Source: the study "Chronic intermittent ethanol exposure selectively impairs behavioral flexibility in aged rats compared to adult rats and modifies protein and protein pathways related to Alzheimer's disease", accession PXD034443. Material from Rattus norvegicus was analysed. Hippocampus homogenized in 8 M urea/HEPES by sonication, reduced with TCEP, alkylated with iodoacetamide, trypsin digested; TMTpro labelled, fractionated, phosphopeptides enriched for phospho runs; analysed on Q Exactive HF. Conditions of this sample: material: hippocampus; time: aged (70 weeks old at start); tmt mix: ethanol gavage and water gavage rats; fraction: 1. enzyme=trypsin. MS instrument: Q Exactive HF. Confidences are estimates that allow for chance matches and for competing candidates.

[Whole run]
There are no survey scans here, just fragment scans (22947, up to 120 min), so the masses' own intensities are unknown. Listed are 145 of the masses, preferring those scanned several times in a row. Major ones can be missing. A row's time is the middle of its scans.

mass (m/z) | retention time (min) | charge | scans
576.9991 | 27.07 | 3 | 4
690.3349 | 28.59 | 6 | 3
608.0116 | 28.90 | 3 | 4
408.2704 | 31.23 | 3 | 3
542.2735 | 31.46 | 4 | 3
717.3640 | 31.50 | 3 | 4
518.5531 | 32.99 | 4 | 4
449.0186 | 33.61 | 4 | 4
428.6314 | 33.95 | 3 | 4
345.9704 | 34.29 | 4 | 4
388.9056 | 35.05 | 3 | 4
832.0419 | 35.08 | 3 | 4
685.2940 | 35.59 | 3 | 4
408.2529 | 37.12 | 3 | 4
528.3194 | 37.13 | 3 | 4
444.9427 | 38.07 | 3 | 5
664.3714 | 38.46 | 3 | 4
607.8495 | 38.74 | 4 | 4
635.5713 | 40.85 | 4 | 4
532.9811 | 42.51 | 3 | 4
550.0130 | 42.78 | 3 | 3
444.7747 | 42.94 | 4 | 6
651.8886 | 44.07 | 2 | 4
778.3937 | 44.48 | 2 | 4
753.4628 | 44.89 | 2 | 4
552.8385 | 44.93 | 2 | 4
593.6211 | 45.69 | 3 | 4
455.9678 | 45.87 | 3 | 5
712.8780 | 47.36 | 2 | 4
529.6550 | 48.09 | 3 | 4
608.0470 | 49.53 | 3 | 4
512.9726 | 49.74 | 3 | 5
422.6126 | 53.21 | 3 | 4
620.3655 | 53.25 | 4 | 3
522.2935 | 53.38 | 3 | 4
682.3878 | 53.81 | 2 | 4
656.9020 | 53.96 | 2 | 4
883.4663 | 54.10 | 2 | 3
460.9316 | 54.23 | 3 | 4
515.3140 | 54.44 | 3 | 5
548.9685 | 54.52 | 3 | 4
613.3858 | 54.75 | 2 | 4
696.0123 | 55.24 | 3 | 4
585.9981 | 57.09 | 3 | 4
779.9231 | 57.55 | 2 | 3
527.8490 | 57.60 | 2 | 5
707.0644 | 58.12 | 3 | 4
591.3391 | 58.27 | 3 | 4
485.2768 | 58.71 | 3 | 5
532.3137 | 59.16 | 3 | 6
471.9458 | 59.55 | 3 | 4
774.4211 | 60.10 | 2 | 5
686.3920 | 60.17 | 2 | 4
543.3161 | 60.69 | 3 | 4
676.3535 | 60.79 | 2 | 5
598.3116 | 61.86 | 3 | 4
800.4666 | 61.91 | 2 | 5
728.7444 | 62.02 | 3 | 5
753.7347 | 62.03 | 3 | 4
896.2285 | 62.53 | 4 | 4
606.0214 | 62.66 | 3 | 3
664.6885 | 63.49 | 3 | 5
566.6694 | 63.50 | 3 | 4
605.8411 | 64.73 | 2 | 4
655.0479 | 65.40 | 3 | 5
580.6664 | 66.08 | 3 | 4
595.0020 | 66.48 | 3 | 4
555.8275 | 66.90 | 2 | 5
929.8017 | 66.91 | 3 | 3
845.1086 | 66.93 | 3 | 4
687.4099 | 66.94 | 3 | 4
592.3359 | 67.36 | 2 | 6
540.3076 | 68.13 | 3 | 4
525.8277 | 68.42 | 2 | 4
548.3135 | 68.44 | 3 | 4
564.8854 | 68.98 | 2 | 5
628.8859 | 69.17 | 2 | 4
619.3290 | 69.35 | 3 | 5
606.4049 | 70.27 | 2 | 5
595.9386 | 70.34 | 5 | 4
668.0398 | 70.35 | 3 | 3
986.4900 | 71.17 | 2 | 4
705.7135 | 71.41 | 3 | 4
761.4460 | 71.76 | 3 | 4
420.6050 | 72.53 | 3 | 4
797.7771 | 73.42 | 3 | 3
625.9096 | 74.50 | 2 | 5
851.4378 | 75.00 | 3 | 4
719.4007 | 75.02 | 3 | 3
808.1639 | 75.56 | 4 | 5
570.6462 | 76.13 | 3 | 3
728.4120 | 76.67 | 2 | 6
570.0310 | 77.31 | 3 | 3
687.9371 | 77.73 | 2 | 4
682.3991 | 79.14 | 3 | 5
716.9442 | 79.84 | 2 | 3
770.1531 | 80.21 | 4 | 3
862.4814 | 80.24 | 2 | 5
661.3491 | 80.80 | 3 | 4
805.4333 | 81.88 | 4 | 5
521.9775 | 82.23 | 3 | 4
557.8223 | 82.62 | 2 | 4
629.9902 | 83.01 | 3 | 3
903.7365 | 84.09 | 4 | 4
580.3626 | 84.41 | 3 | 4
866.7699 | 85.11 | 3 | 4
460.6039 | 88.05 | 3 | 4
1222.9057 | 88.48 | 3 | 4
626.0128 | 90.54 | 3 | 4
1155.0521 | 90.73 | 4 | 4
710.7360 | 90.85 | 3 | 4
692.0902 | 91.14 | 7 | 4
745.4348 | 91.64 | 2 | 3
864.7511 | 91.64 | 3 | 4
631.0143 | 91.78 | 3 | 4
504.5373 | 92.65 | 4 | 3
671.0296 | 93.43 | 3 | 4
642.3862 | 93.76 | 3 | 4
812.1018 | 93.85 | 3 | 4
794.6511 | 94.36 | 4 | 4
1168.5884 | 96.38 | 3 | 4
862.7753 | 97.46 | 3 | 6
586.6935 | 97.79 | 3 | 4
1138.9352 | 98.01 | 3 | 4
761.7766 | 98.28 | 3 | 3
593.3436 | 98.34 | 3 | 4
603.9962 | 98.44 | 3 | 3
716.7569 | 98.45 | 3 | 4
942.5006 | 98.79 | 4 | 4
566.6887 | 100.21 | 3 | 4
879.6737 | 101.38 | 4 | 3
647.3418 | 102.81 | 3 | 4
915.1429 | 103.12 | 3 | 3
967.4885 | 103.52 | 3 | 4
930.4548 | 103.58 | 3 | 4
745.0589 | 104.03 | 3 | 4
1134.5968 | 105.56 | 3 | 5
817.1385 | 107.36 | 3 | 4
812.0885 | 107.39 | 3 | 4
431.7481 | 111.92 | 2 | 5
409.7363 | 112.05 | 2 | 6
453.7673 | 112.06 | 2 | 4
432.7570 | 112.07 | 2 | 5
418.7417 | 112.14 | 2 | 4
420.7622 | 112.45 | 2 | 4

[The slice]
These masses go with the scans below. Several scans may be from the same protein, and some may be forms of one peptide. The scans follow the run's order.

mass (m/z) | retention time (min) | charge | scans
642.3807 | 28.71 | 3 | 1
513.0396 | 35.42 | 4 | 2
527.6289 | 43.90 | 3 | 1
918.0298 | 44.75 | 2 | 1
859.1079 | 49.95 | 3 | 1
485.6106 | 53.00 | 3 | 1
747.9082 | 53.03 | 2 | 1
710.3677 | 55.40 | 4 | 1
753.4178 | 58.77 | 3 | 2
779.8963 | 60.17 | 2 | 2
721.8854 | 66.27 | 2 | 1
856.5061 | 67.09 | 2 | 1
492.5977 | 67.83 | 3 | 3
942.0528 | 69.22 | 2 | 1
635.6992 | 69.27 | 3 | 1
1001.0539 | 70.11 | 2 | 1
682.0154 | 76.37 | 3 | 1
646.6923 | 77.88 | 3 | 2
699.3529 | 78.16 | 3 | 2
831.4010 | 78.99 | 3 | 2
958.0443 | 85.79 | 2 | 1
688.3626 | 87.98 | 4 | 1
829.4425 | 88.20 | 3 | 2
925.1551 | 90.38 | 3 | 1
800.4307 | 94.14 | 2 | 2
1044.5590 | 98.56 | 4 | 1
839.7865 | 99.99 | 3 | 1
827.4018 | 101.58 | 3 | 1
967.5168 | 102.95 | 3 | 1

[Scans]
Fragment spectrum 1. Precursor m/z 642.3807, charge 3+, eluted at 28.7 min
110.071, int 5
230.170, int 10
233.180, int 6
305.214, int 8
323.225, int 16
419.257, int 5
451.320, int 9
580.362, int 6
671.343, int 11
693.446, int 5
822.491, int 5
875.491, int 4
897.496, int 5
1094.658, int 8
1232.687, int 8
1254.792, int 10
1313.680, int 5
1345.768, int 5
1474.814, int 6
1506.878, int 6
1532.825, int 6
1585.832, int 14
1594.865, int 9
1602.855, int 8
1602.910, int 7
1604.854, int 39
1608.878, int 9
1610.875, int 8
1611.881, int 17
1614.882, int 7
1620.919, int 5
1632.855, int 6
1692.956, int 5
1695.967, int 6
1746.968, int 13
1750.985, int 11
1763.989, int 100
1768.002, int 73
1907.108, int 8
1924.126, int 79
Peptide call: (tmtpro)-NHDK(tmtpro)EIEK(tmtpro) (90%)
From: Exocyst complex component 6 (Exoc6, O54923)
Fragment annotation: y1 451.320 | y2 580.362 | y3 693.446 | y4 822.491 | y5 1254.792 | y7 1506.878 | b1 419.257 | b3 671.343 | b5 1232.687 | b6 1345.768 | b7 1474.814 | immonium H 110.071 | tag ion 305.214

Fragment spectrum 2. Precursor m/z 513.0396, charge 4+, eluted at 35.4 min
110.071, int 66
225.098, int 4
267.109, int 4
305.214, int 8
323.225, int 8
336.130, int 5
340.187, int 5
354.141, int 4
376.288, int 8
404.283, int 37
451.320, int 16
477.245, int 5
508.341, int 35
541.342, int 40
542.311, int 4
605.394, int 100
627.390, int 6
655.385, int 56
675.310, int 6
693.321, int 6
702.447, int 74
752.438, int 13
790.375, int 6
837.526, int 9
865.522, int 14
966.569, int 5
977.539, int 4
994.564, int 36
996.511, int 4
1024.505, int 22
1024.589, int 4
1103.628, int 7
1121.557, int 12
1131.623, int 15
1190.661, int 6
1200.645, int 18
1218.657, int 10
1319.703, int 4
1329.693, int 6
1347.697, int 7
Peptide call: (tmtpro)-VHNPLEHSEPPGK(tmtpro) (99%)
From: Leucine zipper protein 1 (Luzp1, G3V7L9)
Fragment annotation: y1 451.320 | y2 508.341 | y3 605.394 | y4 702.447 | b1 404.283 | b2 541.342 | b3 655.385 | b4 752.438 | b5 865.522 | b6 994.564 | b7 1131.623 | b8 1218.657 | b9 1347.697 | b6-NH3 977.539 | b8-H2O 1200.645 | b9-H2O 1329.693 | a1 376.288 | a3 627.390 | a5 837.526 | a6 966.569 | a7 1103.628 | a8 1190.661 | a9 1319.703 | HS internal 225.098 | EH internal 267.109 | EHS-H2O internal 336.130 | PLE internal 340.187 | EHS internal 354.141 | PLEH internal 477.245 | PLEHSE internal 693.321 | immonium H 110.071 | tag ion 305.214

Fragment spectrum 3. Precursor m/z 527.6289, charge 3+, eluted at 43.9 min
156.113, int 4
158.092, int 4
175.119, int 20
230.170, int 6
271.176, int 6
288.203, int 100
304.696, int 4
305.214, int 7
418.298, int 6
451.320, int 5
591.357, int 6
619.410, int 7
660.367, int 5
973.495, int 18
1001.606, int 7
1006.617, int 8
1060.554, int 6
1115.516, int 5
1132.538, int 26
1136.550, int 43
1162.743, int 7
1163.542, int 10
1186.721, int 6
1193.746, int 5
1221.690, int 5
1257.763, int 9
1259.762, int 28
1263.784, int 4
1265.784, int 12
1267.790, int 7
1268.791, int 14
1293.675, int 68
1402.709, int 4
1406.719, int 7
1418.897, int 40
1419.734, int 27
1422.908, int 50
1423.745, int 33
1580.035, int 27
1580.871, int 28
Peptide call: (tmtpro)-FRPSETVGDLR (70%)
From: Tether containing UBX domain for GLUT4 (Aspscr1, A6HLH6), if the peptide is right
Fragment annotation: y1 175.119 | y2 288.203 | y6 660.367 | y9 973.495 | b2++ 304.696 | b9 1293.675 | y1-NH3 158.092 | y2-NH3 271.176 | b2-NH3 591.357 | p 1580.871 | tag ion 305.214

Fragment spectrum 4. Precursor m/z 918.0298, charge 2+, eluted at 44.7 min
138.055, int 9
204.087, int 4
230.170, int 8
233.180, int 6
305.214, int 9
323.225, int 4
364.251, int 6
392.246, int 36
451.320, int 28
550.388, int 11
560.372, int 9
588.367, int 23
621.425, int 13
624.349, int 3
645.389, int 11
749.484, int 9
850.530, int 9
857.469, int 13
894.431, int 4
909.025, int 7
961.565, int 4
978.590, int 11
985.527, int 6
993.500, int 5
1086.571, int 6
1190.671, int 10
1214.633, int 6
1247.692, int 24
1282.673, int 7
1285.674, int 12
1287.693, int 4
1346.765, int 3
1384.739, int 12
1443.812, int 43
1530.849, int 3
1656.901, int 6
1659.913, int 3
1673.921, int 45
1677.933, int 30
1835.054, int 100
Peptide call: (tmtpro)-SPVGPDQTQAVK(tmtpro) (99%)
From: Phosphatidylinositol-specific phospholipase C, X domain containing 2 (Plcxd2, A0ABK0LE24)
Fragment annotation: y1 451.320 | y2 550.388 | y3 621.425 | y4 749.484 | y5 850.530 | y6 978.590 | y8 1190.671 | y9 1247.692 | y9++ 624.349 | y10 1346.765 | y11 1443.812 | b1 392.246 | b3 588.367 | b4 645.389 | b6 857.469 | b7 985.527 | b8 1086.571 | b9 1214.633 | b10 1285.674 | b11 1384.739 | y6-NH3 961.565 | a1 364.251 | a3 560.372 | p-H2O++ 909.025 | p 1835.054 | tag ion 305.214

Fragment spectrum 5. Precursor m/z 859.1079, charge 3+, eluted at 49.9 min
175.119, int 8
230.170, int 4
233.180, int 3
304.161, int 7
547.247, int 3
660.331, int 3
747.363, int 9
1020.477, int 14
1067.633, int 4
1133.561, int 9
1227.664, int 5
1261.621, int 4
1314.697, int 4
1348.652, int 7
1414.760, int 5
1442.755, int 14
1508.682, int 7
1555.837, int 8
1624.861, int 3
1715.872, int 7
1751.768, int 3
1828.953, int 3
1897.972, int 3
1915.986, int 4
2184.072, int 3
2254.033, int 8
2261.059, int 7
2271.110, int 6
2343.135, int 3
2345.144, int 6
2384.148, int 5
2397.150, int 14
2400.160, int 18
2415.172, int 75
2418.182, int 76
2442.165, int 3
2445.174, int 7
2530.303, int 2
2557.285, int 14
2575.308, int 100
Peptide call: (tmtpro)-SK(tmtpro)NEC(cam)SQLC(cam)LSLNEER (99%)
From: Leucine zipper protein 1 (Luzp1, G3V7L9)
Fragment annotation: y1 175.119 | y2 304.161 | y4 547.247 | y5 660.331 | y6 747.363 | y8 1020.477 | y9 1133.561 | y10 1261.621 | y11 1348.652 | y12 1508.682 | y14 1751.768 | y15 2184.072 | b4 1067.633 | b5 1227.664 | b6 1314.697 | b7 1442.755 | b8 1555.837 | b9 1715.872 | b10 1828.953 | b11 1915.986 | b11-H2O 1897.972 | a7 1414.760 | p 2575.308

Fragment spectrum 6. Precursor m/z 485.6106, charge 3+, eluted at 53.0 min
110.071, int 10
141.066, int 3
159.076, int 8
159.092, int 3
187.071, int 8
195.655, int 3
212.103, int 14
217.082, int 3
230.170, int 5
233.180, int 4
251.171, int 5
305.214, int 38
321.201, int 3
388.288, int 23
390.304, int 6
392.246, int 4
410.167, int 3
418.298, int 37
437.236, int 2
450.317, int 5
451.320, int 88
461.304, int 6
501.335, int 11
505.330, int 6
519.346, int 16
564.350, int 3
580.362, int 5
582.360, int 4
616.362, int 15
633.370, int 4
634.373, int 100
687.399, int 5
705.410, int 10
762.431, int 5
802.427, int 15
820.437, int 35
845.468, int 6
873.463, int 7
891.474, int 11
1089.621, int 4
Peptide call: unidentified

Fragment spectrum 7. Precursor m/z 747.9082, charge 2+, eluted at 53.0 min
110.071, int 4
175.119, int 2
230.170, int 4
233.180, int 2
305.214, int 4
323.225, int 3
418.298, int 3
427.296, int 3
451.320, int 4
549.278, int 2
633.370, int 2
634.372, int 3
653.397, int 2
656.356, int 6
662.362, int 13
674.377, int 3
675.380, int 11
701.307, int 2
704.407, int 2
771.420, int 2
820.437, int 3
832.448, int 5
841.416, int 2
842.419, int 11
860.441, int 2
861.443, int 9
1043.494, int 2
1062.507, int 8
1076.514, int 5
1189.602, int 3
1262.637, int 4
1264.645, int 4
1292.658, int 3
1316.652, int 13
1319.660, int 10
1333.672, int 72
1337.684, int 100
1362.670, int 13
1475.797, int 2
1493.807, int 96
Peptide call: (tmtpro)-LTDADAMK(tmtpro) with a sodium ion in place of a proton (+21.982 Da); the site is not settled (40%)
From: ATP synthase F(1) complex subunit alpha, mitochondrial (Atp5f1a, P15999), if the peptide is right
Fragment annotation: y1 451.320 | y3 653.397 | y5 861.443 | b1 418.298 | b3 634.372 | b5 842.419 | tag ion 305.214

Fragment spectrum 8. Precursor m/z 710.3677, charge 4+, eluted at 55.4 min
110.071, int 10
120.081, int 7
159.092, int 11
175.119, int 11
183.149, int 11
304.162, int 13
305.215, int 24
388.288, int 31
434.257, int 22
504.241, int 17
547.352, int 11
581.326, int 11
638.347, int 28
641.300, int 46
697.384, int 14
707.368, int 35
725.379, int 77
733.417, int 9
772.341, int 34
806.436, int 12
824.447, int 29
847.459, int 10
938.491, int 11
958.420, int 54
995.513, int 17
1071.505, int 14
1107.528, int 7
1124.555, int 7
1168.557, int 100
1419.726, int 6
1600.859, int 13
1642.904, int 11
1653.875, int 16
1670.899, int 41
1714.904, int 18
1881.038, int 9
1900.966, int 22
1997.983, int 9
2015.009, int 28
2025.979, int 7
Peptide call: (tmtpro)-EFGSVNGENK(tmtpro)PIWMHAEER (99%)
From: Kinesin light chain (Klc2, A0A8I5Y868)
Fragment annotation: y1 175.119 | y2 304.162 | y4 504.241 | y5 641.300 | y6 772.341 | y7 958.420 | y8 1071.505 | y9 1168.557 | y10 1600.859 | y11 1714.904 | y13 1900.966 | y14 2015.009 | b1 434.257 | b2 581.326 | b3 638.347 | b4 725.379 | b5 824.447 | b6 938.491 | b7 995.513 | b8 1124.555 | b10 1670.899 | b12 1881.038 | y14-NH3 1997.983 | b4-H2O 707.368 | b5-H2O 806.436 | b8-NH3 1107.528 | b10-NH3 1653.875 | a4 697.384 | a10 1642.904 | p++ 1419.726 | NK(tmtpro) internal 547.352 | GENK(tmtpro) internal 733.417 | immonium H 110.071 | immonium F 120.081 | immonium W 159.092 | tag ion 305.215

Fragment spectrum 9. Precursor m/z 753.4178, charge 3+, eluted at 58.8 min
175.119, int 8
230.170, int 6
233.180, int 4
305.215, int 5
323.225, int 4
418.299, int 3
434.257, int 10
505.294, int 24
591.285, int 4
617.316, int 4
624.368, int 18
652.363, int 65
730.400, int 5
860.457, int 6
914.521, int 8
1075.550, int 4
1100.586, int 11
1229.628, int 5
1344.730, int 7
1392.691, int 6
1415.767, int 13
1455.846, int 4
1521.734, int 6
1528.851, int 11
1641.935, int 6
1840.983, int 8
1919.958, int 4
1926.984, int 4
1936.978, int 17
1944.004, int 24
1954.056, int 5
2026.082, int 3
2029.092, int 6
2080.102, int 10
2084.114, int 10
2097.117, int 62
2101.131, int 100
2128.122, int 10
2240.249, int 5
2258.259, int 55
Peptide call: (tmtpro)-K(tmtpro)EYEGEAILWQQR (99%)
From: Protein phosphatase 1 regulatory inhibitor subunit 16B (Ppp1r16b, D4AA72)
Fragment annotation: y1 175.119 | y4 617.316 | y5 730.400 | y7 914.521 | y9 1100.586 | y10 1229.628 | y11 1392.691 | y12 1521.734 | b6 1344.730 | b7 1415.767 | b8 1528.851 | b9 1641.935 | b12 2084.114 | tag ion 305.215

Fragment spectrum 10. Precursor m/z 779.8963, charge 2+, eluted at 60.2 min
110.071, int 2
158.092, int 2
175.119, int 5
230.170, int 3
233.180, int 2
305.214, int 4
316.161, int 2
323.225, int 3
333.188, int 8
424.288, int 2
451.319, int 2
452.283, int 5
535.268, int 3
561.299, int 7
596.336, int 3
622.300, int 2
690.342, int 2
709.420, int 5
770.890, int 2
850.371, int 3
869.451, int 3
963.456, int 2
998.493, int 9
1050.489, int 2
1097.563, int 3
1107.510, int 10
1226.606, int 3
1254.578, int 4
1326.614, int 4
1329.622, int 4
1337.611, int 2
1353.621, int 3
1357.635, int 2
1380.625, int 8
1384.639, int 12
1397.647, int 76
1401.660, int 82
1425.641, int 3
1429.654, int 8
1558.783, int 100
Peptide call: (tmtpro)-FGSLC(cam)EVETGR (99%)
From: Agrin (Agrn, P25304)
Fragment annotation: y1 175.119 | y3 333.188 | y5 561.299 | y6 690.342 | y7 850.371 | y8 963.456 | y9 1050.489 | y10 1107.510 | b1 452.283 | b3 596.336 | b4 709.420 | b5 869.451 | b6 998.493 | b7 1097.563 | b8 1226.606 | y1-NH3 158.092 | y3-NH3 316.161 | a1 424.288 | p-H2O++ 770.890 | p 1558.783 | tag ion 305.214

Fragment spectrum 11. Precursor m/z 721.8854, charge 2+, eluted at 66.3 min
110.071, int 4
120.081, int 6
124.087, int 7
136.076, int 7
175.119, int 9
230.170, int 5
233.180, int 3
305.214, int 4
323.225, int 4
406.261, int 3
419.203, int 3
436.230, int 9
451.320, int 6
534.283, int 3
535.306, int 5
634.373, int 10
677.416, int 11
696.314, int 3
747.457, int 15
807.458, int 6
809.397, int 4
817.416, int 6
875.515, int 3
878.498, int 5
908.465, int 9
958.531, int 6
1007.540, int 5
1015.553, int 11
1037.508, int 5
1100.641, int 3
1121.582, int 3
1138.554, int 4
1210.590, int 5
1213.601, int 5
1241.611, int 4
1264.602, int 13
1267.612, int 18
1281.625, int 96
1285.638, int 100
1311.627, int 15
Peptide call: (tmtpro)-TEVLMENFR (99%)
From: RuvB-like 1 (Ruvbl1, P60123)
Fragment annotation: y1 175.119 | y3 436.230 | y5 696.314 | y6 809.397 | y7 908.465 | y8 1037.508 | b1 406.261 | b2 535.306 | b3 634.373 | b4 747.457 | b5 878.498 | b6 1007.540 | b7 1121.582 | y3-NH3 419.203 | immonium F 120.081 | tag ion 305.214

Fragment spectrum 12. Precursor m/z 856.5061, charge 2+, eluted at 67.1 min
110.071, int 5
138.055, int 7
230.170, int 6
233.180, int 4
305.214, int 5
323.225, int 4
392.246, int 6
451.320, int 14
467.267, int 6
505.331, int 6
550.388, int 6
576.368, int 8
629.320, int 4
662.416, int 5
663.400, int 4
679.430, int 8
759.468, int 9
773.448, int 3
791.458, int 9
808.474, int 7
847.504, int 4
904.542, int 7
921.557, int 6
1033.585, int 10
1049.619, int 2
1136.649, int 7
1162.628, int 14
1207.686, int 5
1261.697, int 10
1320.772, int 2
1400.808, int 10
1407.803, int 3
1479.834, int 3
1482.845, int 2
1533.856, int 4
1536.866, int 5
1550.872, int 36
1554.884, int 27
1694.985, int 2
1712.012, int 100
Peptide call: (tmtpro)-SLASQLEEVK(tmtpro) (99%)
From: Leucine zipper protein 1 (Luzp1, G3V7L9)
Fragment annotation: y1 451.320 | y2 550.388 | y3 679.430 | y4 808.474 | y5 921.557 | y6 1049.619 | y7 1136.649 | y8 1207.686 | y9 1320.772 | b1 392.246 | b2 505.331 | b3 576.368 | b4 663.400 | b5 791.458 | b6 904.542 | b7 1033.585 | b8 1162.628 | b9 1261.697 | b5-H2O 773.448 | p-H2O++ 847.504 | p 1712.012 | tag ion 305.214

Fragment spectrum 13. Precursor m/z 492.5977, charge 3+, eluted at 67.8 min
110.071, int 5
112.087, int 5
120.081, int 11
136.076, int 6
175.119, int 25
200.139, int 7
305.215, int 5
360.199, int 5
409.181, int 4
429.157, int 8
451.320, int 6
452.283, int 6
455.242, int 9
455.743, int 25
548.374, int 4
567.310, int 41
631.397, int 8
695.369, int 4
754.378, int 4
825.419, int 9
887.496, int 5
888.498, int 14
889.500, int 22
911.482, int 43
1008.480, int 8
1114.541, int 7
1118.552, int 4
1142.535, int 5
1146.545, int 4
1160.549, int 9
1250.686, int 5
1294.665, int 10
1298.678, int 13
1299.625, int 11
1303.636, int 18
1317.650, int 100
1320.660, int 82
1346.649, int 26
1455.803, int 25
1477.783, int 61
Peptide call: no confident match

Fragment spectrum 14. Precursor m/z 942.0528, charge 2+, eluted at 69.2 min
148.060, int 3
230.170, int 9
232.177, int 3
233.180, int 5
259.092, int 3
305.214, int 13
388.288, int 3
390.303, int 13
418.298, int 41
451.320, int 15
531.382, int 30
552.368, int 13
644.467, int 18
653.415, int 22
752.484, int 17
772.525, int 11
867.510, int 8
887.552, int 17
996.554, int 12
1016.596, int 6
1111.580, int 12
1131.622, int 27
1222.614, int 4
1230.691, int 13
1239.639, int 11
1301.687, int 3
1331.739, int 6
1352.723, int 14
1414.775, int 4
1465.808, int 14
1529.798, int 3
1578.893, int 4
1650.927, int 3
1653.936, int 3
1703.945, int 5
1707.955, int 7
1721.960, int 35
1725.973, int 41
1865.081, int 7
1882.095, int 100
Peptide call: (tmtpro)-IILQDEDVTTK(tmtpro) (99%)
From: Plexin-A1 (Plxna1, A0A8I6AGW9)
Fragment annotation: y1 451.320 | y2 552.368 | y3 653.415 | y4 752.484 | y5 867.510 | y6 996.554 | y7 1111.580 | y8 1239.639 | y9 1352.723 | y10 1465.808 | b1 418.298 | b2 531.382 | b3 644.467 | b4 772.525 | b5 887.552 | b6 1016.596 | b7 1131.622 | b8 1230.691 | b9 1331.739 | y8-NH3 1222.614 | b10-H2O 1414.775 | a1 390.303 | tag ion 305.214

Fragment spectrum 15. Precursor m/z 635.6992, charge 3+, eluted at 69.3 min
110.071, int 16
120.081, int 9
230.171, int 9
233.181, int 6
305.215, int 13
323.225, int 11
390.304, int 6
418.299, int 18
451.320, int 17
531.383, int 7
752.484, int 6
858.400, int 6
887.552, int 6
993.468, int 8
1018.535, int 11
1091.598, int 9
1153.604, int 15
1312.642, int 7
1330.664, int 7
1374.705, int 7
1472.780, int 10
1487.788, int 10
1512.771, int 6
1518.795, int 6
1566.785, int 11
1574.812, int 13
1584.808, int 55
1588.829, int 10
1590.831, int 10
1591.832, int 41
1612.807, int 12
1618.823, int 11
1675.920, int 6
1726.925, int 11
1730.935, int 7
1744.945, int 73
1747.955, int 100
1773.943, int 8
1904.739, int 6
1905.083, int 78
Compared with scan 14, this peptide measures about 21.98 Da heavier. Shared peaks include that scan's b1, b2, b5, y1 and y4. Shifted by that mass: scan 14's b7 to 1153.604, y6 to 1018.535, y9 to 1374.705, y10 to 1487.788.
Peptide call: (tmtpro)-IILQDEDVTTK(tmtpro), carrying a sodium ion in place of a proton (+21.982 Da) at an undetermined site (90%)
From: Plexin-A1 (Plxna1, A0A8I6AGW9)
Fragment annotation: y1 451.320 | y4 752.484 | y6 1018.535 | y9 1374.705 | y10 1487.788 | b1 418.299 | b2 531.383 | b5 887.552 | b7 1153.604 | a1 390.304 | p 1905.083 | tag ion 305.215

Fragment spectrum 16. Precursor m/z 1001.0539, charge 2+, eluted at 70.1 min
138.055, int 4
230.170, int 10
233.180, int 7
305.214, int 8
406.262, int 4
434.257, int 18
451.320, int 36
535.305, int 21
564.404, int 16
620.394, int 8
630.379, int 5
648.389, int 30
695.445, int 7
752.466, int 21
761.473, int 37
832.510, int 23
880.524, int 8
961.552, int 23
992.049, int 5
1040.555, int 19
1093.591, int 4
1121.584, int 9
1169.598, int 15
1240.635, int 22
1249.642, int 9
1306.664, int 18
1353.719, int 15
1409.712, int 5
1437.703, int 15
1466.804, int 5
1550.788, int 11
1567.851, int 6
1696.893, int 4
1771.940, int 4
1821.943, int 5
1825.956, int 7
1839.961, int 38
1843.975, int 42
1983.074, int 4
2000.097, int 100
Peptide call: (tmtpro)-ETILAEC(cam)QGMIK(tmtpro) (99%)
From: Cullin-5 (Cul5, Q9JJ31)
Fragment annotation: y1 451.320 | y2 564.404 | y3 695.445 | y4 752.466 | y5 880.524 | y6 1040.555 | y7 1169.598 | y8 1240.635 | y9 1353.719 | y10 1466.804 | y11 1567.851 | b1 434.257 | b2 535.305 | b3 648.389 | b4 761.473 | b5 832.510 | b6 961.552 | b7 1121.584 | b8 1249.642 | b9 1306.664 | b10 1437.703 | b11 1550.788 | b3-H2O 630.379 | a1 406.262 | a3 620.394 | a7 1093.591 | a10 1409.712 | p-H2O++ 992.049 | tag ion 305.214

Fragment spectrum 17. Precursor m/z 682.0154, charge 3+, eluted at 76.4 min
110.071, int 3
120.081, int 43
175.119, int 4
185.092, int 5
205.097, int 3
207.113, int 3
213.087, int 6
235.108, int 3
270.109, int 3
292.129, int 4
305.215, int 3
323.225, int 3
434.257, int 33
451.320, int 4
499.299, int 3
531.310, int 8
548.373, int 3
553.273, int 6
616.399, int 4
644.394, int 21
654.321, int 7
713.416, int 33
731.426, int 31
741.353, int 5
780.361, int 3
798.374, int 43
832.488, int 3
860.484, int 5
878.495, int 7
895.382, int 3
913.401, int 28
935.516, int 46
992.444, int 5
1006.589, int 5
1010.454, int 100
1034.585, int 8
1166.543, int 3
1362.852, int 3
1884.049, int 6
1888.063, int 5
Peptide call: (tmtpro)-EPLSFGVPDGSTGFSSR (99%)
From: Receptor-binding cancer antigen expressed on SiSo cells (Ebag9, Q5PQP2)
Fragment annotation: y1 175.119 | y5 553.273 | y6 654.321 | y7 741.353 | y8 798.374 | y9 913.401 | y10 1010.454 | y12 1166.543 | b1 434.257 | b2 531.310 | b3 644.394 | b4 731.426 | b5 878.495 | b6 935.516 | b7 1034.585 | y8-H2O 780.361 | y10-H2O 992.444 | b4-H2O 713.416 | b5-H2O 860.484 | a3 616.399 | a7 1006.589 | PD-CO internal 185.092 | FG internal 205.097 | SF-CO internal 207.113 | PD internal 213.087 | SF internal 235.108 | PDG internal 270.109 | SFG internal 292.129 | immonium F 120.081 | tag ion 305.215

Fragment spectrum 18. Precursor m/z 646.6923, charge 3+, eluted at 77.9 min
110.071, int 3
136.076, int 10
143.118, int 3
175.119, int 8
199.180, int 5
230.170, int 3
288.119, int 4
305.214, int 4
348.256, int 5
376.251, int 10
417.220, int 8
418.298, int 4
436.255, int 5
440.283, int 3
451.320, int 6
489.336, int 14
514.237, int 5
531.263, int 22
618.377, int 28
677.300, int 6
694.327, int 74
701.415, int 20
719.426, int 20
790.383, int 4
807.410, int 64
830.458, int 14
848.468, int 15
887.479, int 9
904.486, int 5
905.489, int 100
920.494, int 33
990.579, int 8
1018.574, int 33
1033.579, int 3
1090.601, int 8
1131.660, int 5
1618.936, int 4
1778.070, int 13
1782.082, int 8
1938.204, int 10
Peptide call: (tmtpro)-ALETEGLLLYNGNAR (99%)
From: Agrin (Agrn, P25304)
Fragment annotation: y1 175.119 | y4 417.220 | y5 531.263 | y6 694.327 | y7 807.410 | y8 920.494 | y9 1033.579 | y10 1090.601 | b1 376.251 | b2 489.336 | b3 618.377 | b4 719.426 | b5 848.468 | b6 905.489 | b7 1018.574 | b8 1131.660 | y5-NH3 514.237 | y6-NH3 677.300 | y7-NH3 790.383 | b4-H2O 701.415 | b5-H2O 830.458 | b6-H2O 887.479 | a1 348.256 | a7 990.579 | TEG internal 288.119 | immonium Y 136.076 | tag ion 305.214

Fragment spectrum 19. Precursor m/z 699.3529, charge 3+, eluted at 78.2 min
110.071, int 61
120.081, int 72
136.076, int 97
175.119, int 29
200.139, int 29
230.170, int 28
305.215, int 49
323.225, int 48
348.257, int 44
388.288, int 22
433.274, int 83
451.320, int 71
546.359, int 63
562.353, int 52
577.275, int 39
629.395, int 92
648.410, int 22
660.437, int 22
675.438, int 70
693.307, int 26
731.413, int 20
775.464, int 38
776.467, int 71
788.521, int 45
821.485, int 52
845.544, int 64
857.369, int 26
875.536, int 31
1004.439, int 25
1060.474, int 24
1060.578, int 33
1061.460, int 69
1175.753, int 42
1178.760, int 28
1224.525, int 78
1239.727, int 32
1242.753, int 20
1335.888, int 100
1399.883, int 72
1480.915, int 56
Peptide call: (tmtpro)-QITQVYGFYDEC(cam)LR (90%)
From: Serine/threonine-protein phosphatase 2A catalytic subunit alpha isoform (Ppp2ca, P63331) (or a close relative)
Fragment annotation: y1 175.119 | y4 577.275 | b1 433.274 | b2 546.359 | b4 775.464 | b3-H2O 629.395 | immonium F 120.081 | immonium Y 136.076 | tag ion 305.215

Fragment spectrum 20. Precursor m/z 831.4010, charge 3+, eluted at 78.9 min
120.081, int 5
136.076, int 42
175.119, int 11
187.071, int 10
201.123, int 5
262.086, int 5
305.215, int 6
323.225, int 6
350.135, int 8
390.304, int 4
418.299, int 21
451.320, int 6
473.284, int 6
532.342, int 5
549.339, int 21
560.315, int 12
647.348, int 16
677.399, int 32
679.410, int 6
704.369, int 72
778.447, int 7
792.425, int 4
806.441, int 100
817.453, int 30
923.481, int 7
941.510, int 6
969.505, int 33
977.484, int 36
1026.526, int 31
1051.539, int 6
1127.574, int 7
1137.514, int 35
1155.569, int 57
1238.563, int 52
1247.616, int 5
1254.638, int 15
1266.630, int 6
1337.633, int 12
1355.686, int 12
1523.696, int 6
Peptide call: (tmtpro)-IMQEYGEVTC(cam)C(cam)LGSSANLR (99%)
From: Transmembrane protein 94 (Tmem94, A0A8I6AA40)
Fragment annotation: y1 175.119 | y4 473.284 | y5 560.315 | y6 647.348 | y7 704.369 | y8 817.453 | y9 977.484 | y10 1137.514 | y11 1238.563 | y12 1337.633 | y14 1523.696 | b1 418.299 | b2 549.339 | b3 677.399 | b4 806.441 | b5 969.505 | b6 1026.526 | b7 1155.569 | b8 1254.638 | b9 1355.686 | a1 390.304 | a4 778.447 | a5 941.510 | a7 1127.574 | GE internal 187.071 | VT internal 201.123 | TC(cam) internal 262.086 | EYG internal 350.135 | immonium Y 136.076 | tag ion 305.215

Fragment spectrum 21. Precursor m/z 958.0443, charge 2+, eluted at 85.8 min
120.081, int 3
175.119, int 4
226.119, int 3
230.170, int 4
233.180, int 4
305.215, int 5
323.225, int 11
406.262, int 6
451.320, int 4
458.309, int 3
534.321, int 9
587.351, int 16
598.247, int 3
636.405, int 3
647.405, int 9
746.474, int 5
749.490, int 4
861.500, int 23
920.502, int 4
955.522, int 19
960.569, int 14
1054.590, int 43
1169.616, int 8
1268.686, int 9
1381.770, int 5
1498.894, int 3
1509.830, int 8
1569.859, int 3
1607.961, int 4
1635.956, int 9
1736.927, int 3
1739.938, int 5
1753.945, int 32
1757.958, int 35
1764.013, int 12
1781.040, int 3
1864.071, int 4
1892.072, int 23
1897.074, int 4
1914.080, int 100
Peptide call: (tmtpro)-TGAIVDVPVGDELLGR (99%)
From: ATP synthase F(1) complex subunit alpha, mitochondrial (Atp5f1a, P15999)
Fragment annotation: y1 175.119 | y4 458.309 | y5 587.351 | y9 955.522 | y10 1054.590 | y11 1169.616 | y12 1268.686 | y13 1381.770 | y15 1509.830 | b1 406.262 | b3 534.321 | b4 647.405 | b5 746.474 | b6 861.500 | b7 960.569 | tag ion 305.215

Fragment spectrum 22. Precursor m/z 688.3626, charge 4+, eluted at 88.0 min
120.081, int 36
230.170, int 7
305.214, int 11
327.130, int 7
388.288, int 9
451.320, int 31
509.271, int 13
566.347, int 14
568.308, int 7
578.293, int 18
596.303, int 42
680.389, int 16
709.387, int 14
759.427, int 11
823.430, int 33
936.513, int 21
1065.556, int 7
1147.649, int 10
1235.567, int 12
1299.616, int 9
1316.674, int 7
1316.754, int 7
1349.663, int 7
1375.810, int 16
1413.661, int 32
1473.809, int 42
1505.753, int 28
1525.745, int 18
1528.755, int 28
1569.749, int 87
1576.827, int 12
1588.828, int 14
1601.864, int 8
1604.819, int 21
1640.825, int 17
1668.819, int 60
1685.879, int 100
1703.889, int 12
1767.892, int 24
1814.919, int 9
Peptide call: (tmtpro)-GM(ox)SLNLEPDNVGVVVFGNDK(tmtpro) with a sodium ion in place of a proton (+21.982 Da); the site is not settled (90%)
From: ATP synthase F(1) complex subunit alpha, mitochondrial (Atp5f1a, P15999)
Fragment annotation: y1 451.320 | y2 566.347 | y3 680.389 | y12 1588.828 | y13 1685.879 | y14 1814.919 | b2 509.271 | b3 596.303 | b4 709.387 | b5 823.430 | b6 936.513 | b7 1065.556 | b9 1299.616 | b10 1413.661 | b12 1569.749 | b13 1668.819 | b14 1767.892 | b3-H2O 578.293 | b5-CH4SO 759.427 | b10-CH4SO 1349.663 | b12-CH4SO 1505.753 | b13-CH4SO 1604.819 | b14-CH4SO 1703.889 | a3 568.308 | a13 1640.825 | immonium F 120.081 | tag ion 305.214

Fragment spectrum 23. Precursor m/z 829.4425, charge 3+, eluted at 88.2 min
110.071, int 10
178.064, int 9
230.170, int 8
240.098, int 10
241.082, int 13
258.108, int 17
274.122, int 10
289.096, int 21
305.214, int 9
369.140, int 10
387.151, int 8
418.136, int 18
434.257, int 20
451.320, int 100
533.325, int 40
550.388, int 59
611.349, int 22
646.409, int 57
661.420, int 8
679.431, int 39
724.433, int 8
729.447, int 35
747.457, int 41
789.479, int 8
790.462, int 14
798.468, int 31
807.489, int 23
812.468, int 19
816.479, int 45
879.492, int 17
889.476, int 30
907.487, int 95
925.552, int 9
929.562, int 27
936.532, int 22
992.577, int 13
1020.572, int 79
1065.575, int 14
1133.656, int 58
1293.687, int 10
Peptide call: (tmtpro)-EVLTC(cam)ILC(cam)QEEQEVK(tmtpro) (99%)
From: E3 ubiquitin-protein ligase (Ubr1, D5MTG9)
Fragment annotation: y1 451.320 | y2 550.388 | y3 679.431 | y4 807.489 | y5 936.532 | y6 1065.575 | b1 434.257 | b2 533.325 | b3 646.409 | b4 747.457 | b5 907.487 | b6 1020.572 | b7 1133.656 | b8 1293.687 | y3-H2O 661.420 | y4-H2O 789.479 | y4-NH3 790.462 | b4-H2O 729.447 | b5-H2O 889.476 | a5 879.492 | a6 992.577 | QE-H2O internal 240.098 | QE internal 258.108 | C(cam)I internal 274.122 | C(cam)Q internal 289.096 | QEE-H2O internal 369.140 | QEE internal 387.151 | C(cam)QE internal 418.136 | tag ion 305.214

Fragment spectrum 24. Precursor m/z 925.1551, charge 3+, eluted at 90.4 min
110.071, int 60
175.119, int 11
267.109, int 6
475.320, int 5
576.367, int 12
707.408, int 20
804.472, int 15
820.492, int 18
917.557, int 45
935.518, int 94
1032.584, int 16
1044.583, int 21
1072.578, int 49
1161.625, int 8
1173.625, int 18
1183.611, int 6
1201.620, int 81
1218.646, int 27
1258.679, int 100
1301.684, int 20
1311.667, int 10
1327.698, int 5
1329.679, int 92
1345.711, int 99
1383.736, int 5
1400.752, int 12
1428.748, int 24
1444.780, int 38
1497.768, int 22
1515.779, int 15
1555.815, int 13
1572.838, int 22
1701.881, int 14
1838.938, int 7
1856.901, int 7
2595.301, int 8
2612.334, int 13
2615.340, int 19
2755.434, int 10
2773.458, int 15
Peptide call: (tmtpro)-GLTMLDHEQVSPEDLGAQFLIR (99%)
From: SUMO-activating enzyme subunit 1 (Sae1, Q6AXQ0)
Fragment annotation: y1 175.119 | y7 804.472 | y8 917.557 | y9 1032.584 | y10 1161.625 | y11 1258.679 | y12 1345.711 | y13 1444.780 | y14 1572.838 | y15 1701.881 | y16 1838.938 | b2 475.320 | b3 576.367 | b4 707.408 | b5 820.492 | b6 935.518 | b7 1072.578 | b8 1201.620 | b9 1329.679 | b10 1428.748 | b11 1515.779 | b14 1856.901 | y12-H2O 1327.698 | y14-NH3 1555.815 | b8-H2O 1183.611 | b9-H2O 1311.667 | b11-H2O 1497.768 | a7 1044.583 | a8 1173.625 | a9 1301.684 | a10 1400.752 | p 2773.458 | HE internal 267.109 | immonium H 110.071

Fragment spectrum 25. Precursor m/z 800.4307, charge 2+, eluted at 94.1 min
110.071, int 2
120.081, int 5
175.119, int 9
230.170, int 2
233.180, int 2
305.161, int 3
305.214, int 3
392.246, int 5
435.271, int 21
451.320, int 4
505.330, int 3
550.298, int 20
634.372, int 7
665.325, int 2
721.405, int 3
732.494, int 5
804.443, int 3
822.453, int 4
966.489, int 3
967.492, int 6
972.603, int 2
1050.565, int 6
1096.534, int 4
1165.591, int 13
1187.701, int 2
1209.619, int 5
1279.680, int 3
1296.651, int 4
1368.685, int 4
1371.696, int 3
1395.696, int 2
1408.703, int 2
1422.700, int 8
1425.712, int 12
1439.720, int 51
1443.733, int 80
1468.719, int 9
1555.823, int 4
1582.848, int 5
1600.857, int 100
Peptide call: (tmtpro)-SIESTLDDLFR (99%)
From: Agrin (Agrn, P25304)
Fragment annotation: y1 175.119 | y3 435.271 | y4 550.298 | y5 665.325 | y8 966.489 | b1 392.246 | b2 505.330 | b3 634.372 | b4 721.405 | b5 822.453 | b7 1050.565 | b8 1165.591 | y2-NH3 305.161 | b5-H2O 804.443 | immonium F 120.081 | tag ion 305.214

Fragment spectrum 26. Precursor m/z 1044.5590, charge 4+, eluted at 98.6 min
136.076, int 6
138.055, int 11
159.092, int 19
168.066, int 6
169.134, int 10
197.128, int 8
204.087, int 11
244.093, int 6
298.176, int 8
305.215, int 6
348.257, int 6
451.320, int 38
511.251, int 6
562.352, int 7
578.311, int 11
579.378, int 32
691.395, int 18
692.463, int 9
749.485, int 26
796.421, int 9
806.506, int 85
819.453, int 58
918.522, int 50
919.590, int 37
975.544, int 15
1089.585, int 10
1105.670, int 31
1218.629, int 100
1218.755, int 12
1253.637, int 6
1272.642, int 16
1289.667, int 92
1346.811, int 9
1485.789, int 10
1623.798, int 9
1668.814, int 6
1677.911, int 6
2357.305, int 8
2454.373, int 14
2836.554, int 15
Peptide call: (tmtpro)-EGSLQVGNEAPVTGSSPLGATQLDTDGALWLGGLQK(tmtpro) (99%)
From: Agrin (Agrn, P25304)
Fragment annotation: y1 451.320 | y2 579.378 | y3 692.463 | y4 749.485 | y5 806.506 | y6 919.590 | y7 1105.670 | y8 1218.755 | y10 1346.811 | y13 1677.911 | b3 578.311 | b4 691.395 | b5 819.453 | b6 918.522 | b7 975.544 | b8 1089.585 | b9 1218.629 | b10 1289.667 | b12 1485.789 | y2-NH3 562.352 | b10-NH3 1272.642 | PV-CO internal 169.134 | PV internal 197.128 | NE internal 244.093 | PVT internal 298.176 | immonium W 159.092 | tag ion 305.215

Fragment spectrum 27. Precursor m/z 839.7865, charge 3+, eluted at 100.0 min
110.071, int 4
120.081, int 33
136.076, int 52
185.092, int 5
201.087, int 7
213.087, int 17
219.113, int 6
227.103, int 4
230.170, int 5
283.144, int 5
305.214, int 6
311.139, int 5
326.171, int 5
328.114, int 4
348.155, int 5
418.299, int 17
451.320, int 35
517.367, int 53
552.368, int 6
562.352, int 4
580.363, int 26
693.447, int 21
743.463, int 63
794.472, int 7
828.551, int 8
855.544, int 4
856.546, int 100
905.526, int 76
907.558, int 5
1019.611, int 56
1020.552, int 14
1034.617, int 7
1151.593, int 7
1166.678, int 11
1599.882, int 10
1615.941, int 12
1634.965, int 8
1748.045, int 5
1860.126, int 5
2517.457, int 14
Peptide call: (tmtpro)-LVPEIYFAEMDPDLEK(tmtpro) (99%)
From: E3 ubiquitin-protein ligase (Ubr1, D5MTG9)
Fragment annotation: y1 451.320 | y2 580.363 | y3 693.447 | y5 905.526 | y6 1020.552 | y7 1151.593 | b1 418.299 | b2 517.367 | b4 743.463 | b5 856.546 | b6 1019.611 | b7 1166.678 | y2-H2O 562.352 | a5 828.551 | DP-CO internal 185.092 | AE internal 201.087 | DP internal 213.087 | FA internal 219.113 | PE internal 227.103 | YF-CO internal 283.144 | YF internal 311.139 | VPE internal 326.171 | DPD internal 328.114 | FAE internal 348.155 | immonium F 120.081 | immonium Y 136.076 | tag ion 305.214
Probable co-eluting peptide: (tmtpro)-TLQFIQQLAHDLVQQK(tmtpro), 3+, precursor 840.16. Ions: b4 794.472 | b5 907.558 | y6 1034.617 | b11 1599.882

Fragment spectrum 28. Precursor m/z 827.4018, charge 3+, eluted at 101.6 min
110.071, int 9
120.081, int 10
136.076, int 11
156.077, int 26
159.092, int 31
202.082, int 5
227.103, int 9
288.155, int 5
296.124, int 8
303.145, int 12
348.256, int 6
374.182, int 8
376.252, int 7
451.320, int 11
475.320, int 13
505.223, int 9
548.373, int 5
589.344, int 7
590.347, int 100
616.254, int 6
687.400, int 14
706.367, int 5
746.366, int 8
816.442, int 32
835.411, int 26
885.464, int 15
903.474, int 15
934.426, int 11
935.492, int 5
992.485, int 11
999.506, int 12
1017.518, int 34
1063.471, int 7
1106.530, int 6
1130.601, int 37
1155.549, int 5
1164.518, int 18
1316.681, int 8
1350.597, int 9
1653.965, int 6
Peptide call: (tmtpro)-AVDPESNLWTEGMLQMAFH (99%)
From: E3 ubiquitin-protein ligase (Ubr1, D5MTG9)
Fragment annotation: y1 156.077 | y2 303.145 | y3 374.182 | y4 505.223 | y6 746.366 | y8 934.426 | y9 1063.471 | y10 1164.518 | y11 1350.597 | b1 376.252 | b2 475.320 | b3 590.347 | b4 687.400 | b5 816.442 | b6 903.474 | b7 1017.518 | b8 1130.601 | b9 1316.681 | y5-NH3 616.254 | b6-H2O 885.464 | b7-H2O 999.506 | a1 348.256 | SN internal 202.082 | PE internal 227.103 | immonium H 110.071 | immonium F 120.081 | immonium W 159.092

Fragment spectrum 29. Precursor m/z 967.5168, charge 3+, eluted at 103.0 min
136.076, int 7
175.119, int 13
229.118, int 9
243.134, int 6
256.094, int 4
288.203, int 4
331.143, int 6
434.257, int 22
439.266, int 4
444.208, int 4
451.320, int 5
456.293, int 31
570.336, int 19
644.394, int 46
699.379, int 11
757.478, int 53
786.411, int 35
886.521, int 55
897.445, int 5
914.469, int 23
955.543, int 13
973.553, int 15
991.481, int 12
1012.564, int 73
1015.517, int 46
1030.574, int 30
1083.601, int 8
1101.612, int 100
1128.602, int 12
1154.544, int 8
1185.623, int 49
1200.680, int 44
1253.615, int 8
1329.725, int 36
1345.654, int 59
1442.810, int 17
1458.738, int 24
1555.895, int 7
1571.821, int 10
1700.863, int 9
Peptide call: (tmtpro)-EPILESGAVELLC(cam)GLTQSENPALR (99%)
From: Armadillo repeat-containing protein 8 (Armc8, F1M943)
Fragment annotation: y1 175.119 | y2 288.203 | y4 456.293 | y5 570.336 | y6 699.379 | y7 786.411 | y8 914.469 | y9 1015.517 | y10 1128.602 | y11 1185.623 | y12 1345.654 | y13 1458.738 | y14 1571.821 | y15 1700.863 | b1 434.257 | b3 644.394 | b4 757.478 | b5 886.521 | b6 973.553 | b7 1030.574 | b8 1101.612 | b9 1200.680 | b10 1329.725 | b11 1442.810 | b12 1555.895 | y4-NH3 439.266 | y8-NH3 897.445 | b6-H2O 955.543 | b7-H2O 1012.564 | b8-H2O 1083.601 | VE internal 229.118 | LE internal 243.134 | LC(cam)G internal 331.143

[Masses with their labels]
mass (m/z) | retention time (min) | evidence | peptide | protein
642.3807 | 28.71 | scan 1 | (tmtpro)-NHDK(tmtpro)EIEK(tmtpro) | Exoc6
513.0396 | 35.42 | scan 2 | (tmtpro)-VHNPLEHSEPPGK(tmtpro) | Luzp1
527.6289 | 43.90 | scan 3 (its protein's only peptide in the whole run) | (tmtpro)-FRPSETVGDLR (uncertain) | Aspscr1, if the peptide is right (rests on one peptide)
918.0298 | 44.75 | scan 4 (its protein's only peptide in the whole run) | (tmtpro)-SPVGPDQTQAVK(tmtpro) | Plcxd2 (rests on one peptide)
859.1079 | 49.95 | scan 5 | (tmtpro)-SK(tmtpro)NEC(cam)SQLC(cam)LSLNEER | Luzp1
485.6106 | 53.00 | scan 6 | unknown | -
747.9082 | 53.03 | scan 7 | (tmtpro)-LTDADAMK(tmtpro) with a sodium ion in place of a proton (+21.982 Da); the site is not settled (only a guess) | Atp5f1a, if the peptide is right
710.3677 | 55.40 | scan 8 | (tmtpro)-EFGSVNGENK(tmtpro)PIWMHAEER | Klc2
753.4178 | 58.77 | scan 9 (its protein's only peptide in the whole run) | (tmtpro)-K(tmtpro)EYEGEAILWQQR | Ppp1r16b (rests on one peptide)
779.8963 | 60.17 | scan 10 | (tmtpro)-FGSLC(cam)EVETGR | Agrn
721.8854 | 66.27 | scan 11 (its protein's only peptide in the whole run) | (tmtpro)-TEVLMENFR | Ruvbl1 (rests on one peptide)
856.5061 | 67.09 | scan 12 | (tmtpro)-SLASQLEEVK(tmtpro) | Luzp1
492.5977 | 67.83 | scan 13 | unknown | -
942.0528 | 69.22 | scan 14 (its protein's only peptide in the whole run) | (tmtpro)-IILQDEDVTTK(tmtpro) | Plxna1 (rests on one peptide)
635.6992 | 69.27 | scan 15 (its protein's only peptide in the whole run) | (tmtpro)-IILQDEDVTTK(tmtpro) with a sodium ion in place of a proton (+21.982 Da); the site is not settled | Plxna1 (rests on one peptide)
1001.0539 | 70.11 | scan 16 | (tmtpro)-ETILAEC(cam)QGMIK(tmtpro) | Cul5
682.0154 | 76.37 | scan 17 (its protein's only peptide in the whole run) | (tmtpro)-EPLSFGVPDGSTGFSSR | Ebag9 (rests on one peptide)
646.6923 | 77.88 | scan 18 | (tmtpro)-ALETEGLLLYNGNAR | Agrn
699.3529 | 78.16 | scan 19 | (tmtpro)-QITQVYGFYDEC(cam)LR | Ppp2ca (or a close relative)
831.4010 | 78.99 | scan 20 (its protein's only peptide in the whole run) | (tmtpro)-IMQEYGEVTC(cam)C(cam)LGSSANLR | Tmem94 (rests on one peptide)
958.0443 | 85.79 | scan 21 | (tmtpro)-TGAIVDVPVGDELLGR | Atp5f1a
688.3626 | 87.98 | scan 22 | (tmtpro)-GM(ox)SLNLEPDNVGVVVFGNDK(tmtpro) with a sodium ion in place of a proton (+21.982 Da) (unlocalised) | Atp5f1a
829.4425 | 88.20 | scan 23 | (tmtpro)-EVLTC(cam)ILC(cam)QEEQEVK(tmtpro) | Ubr1
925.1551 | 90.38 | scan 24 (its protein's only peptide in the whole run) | (tmtpro)-GLTMLDHEQVSPEDLGAQFLIR | Sae1 (rests on one peptide)
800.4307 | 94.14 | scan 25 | (tmtpro)-SIESTLDDLFR | Agrn
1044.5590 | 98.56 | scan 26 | (tmtpro)-EGSLQVGNEAPVTGSSPLGATQLDTDGALWLGGLQK(tmtpro) | Agrn
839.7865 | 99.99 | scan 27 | (tmtpro)-LVPEIYFAEMDPDLEK(tmtpro) | Ubr1
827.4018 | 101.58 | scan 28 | (tmtpro)-AVDPESNLWTEGMLQMAFH | Ubr1
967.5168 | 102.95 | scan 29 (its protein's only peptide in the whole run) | (tmtpro)-EPILESGAVELLC(cam)GLTQSENPALR | Armc8 (rests on one peptide)

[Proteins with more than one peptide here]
- Scans 2, 5 and 12: 3 peptides of Leucine zipper protein 1 (Luzp1, G3V7L9). These scans cover residues 130-145, 336-345 and 1036-1048 of its 1073 residues.
- Scans 10, 18, 25 and 26: 4 peptides of Agrin (Agrn, P25304). These scans cover residues 437-447, 1061-1071, 1293-1307 and 1877-1912 of its 1959 residues.
- Scans 21 and 22: 2 peptides of ATP synthase F(1) complex subunit alpha, mitochondrial (Atp5f1a, P15999). These scans cover residues 104-123 and 134-149 of its 553 residues. Scan 7 may belong here too.
- Scans 23, 27 and 28: 3 peptides of E3 ubiquitin-protein ligase (Ubr1, D5MTG9). These scans cover residues 46-61, 898-916 and 1097-1111 of its 1757 residues.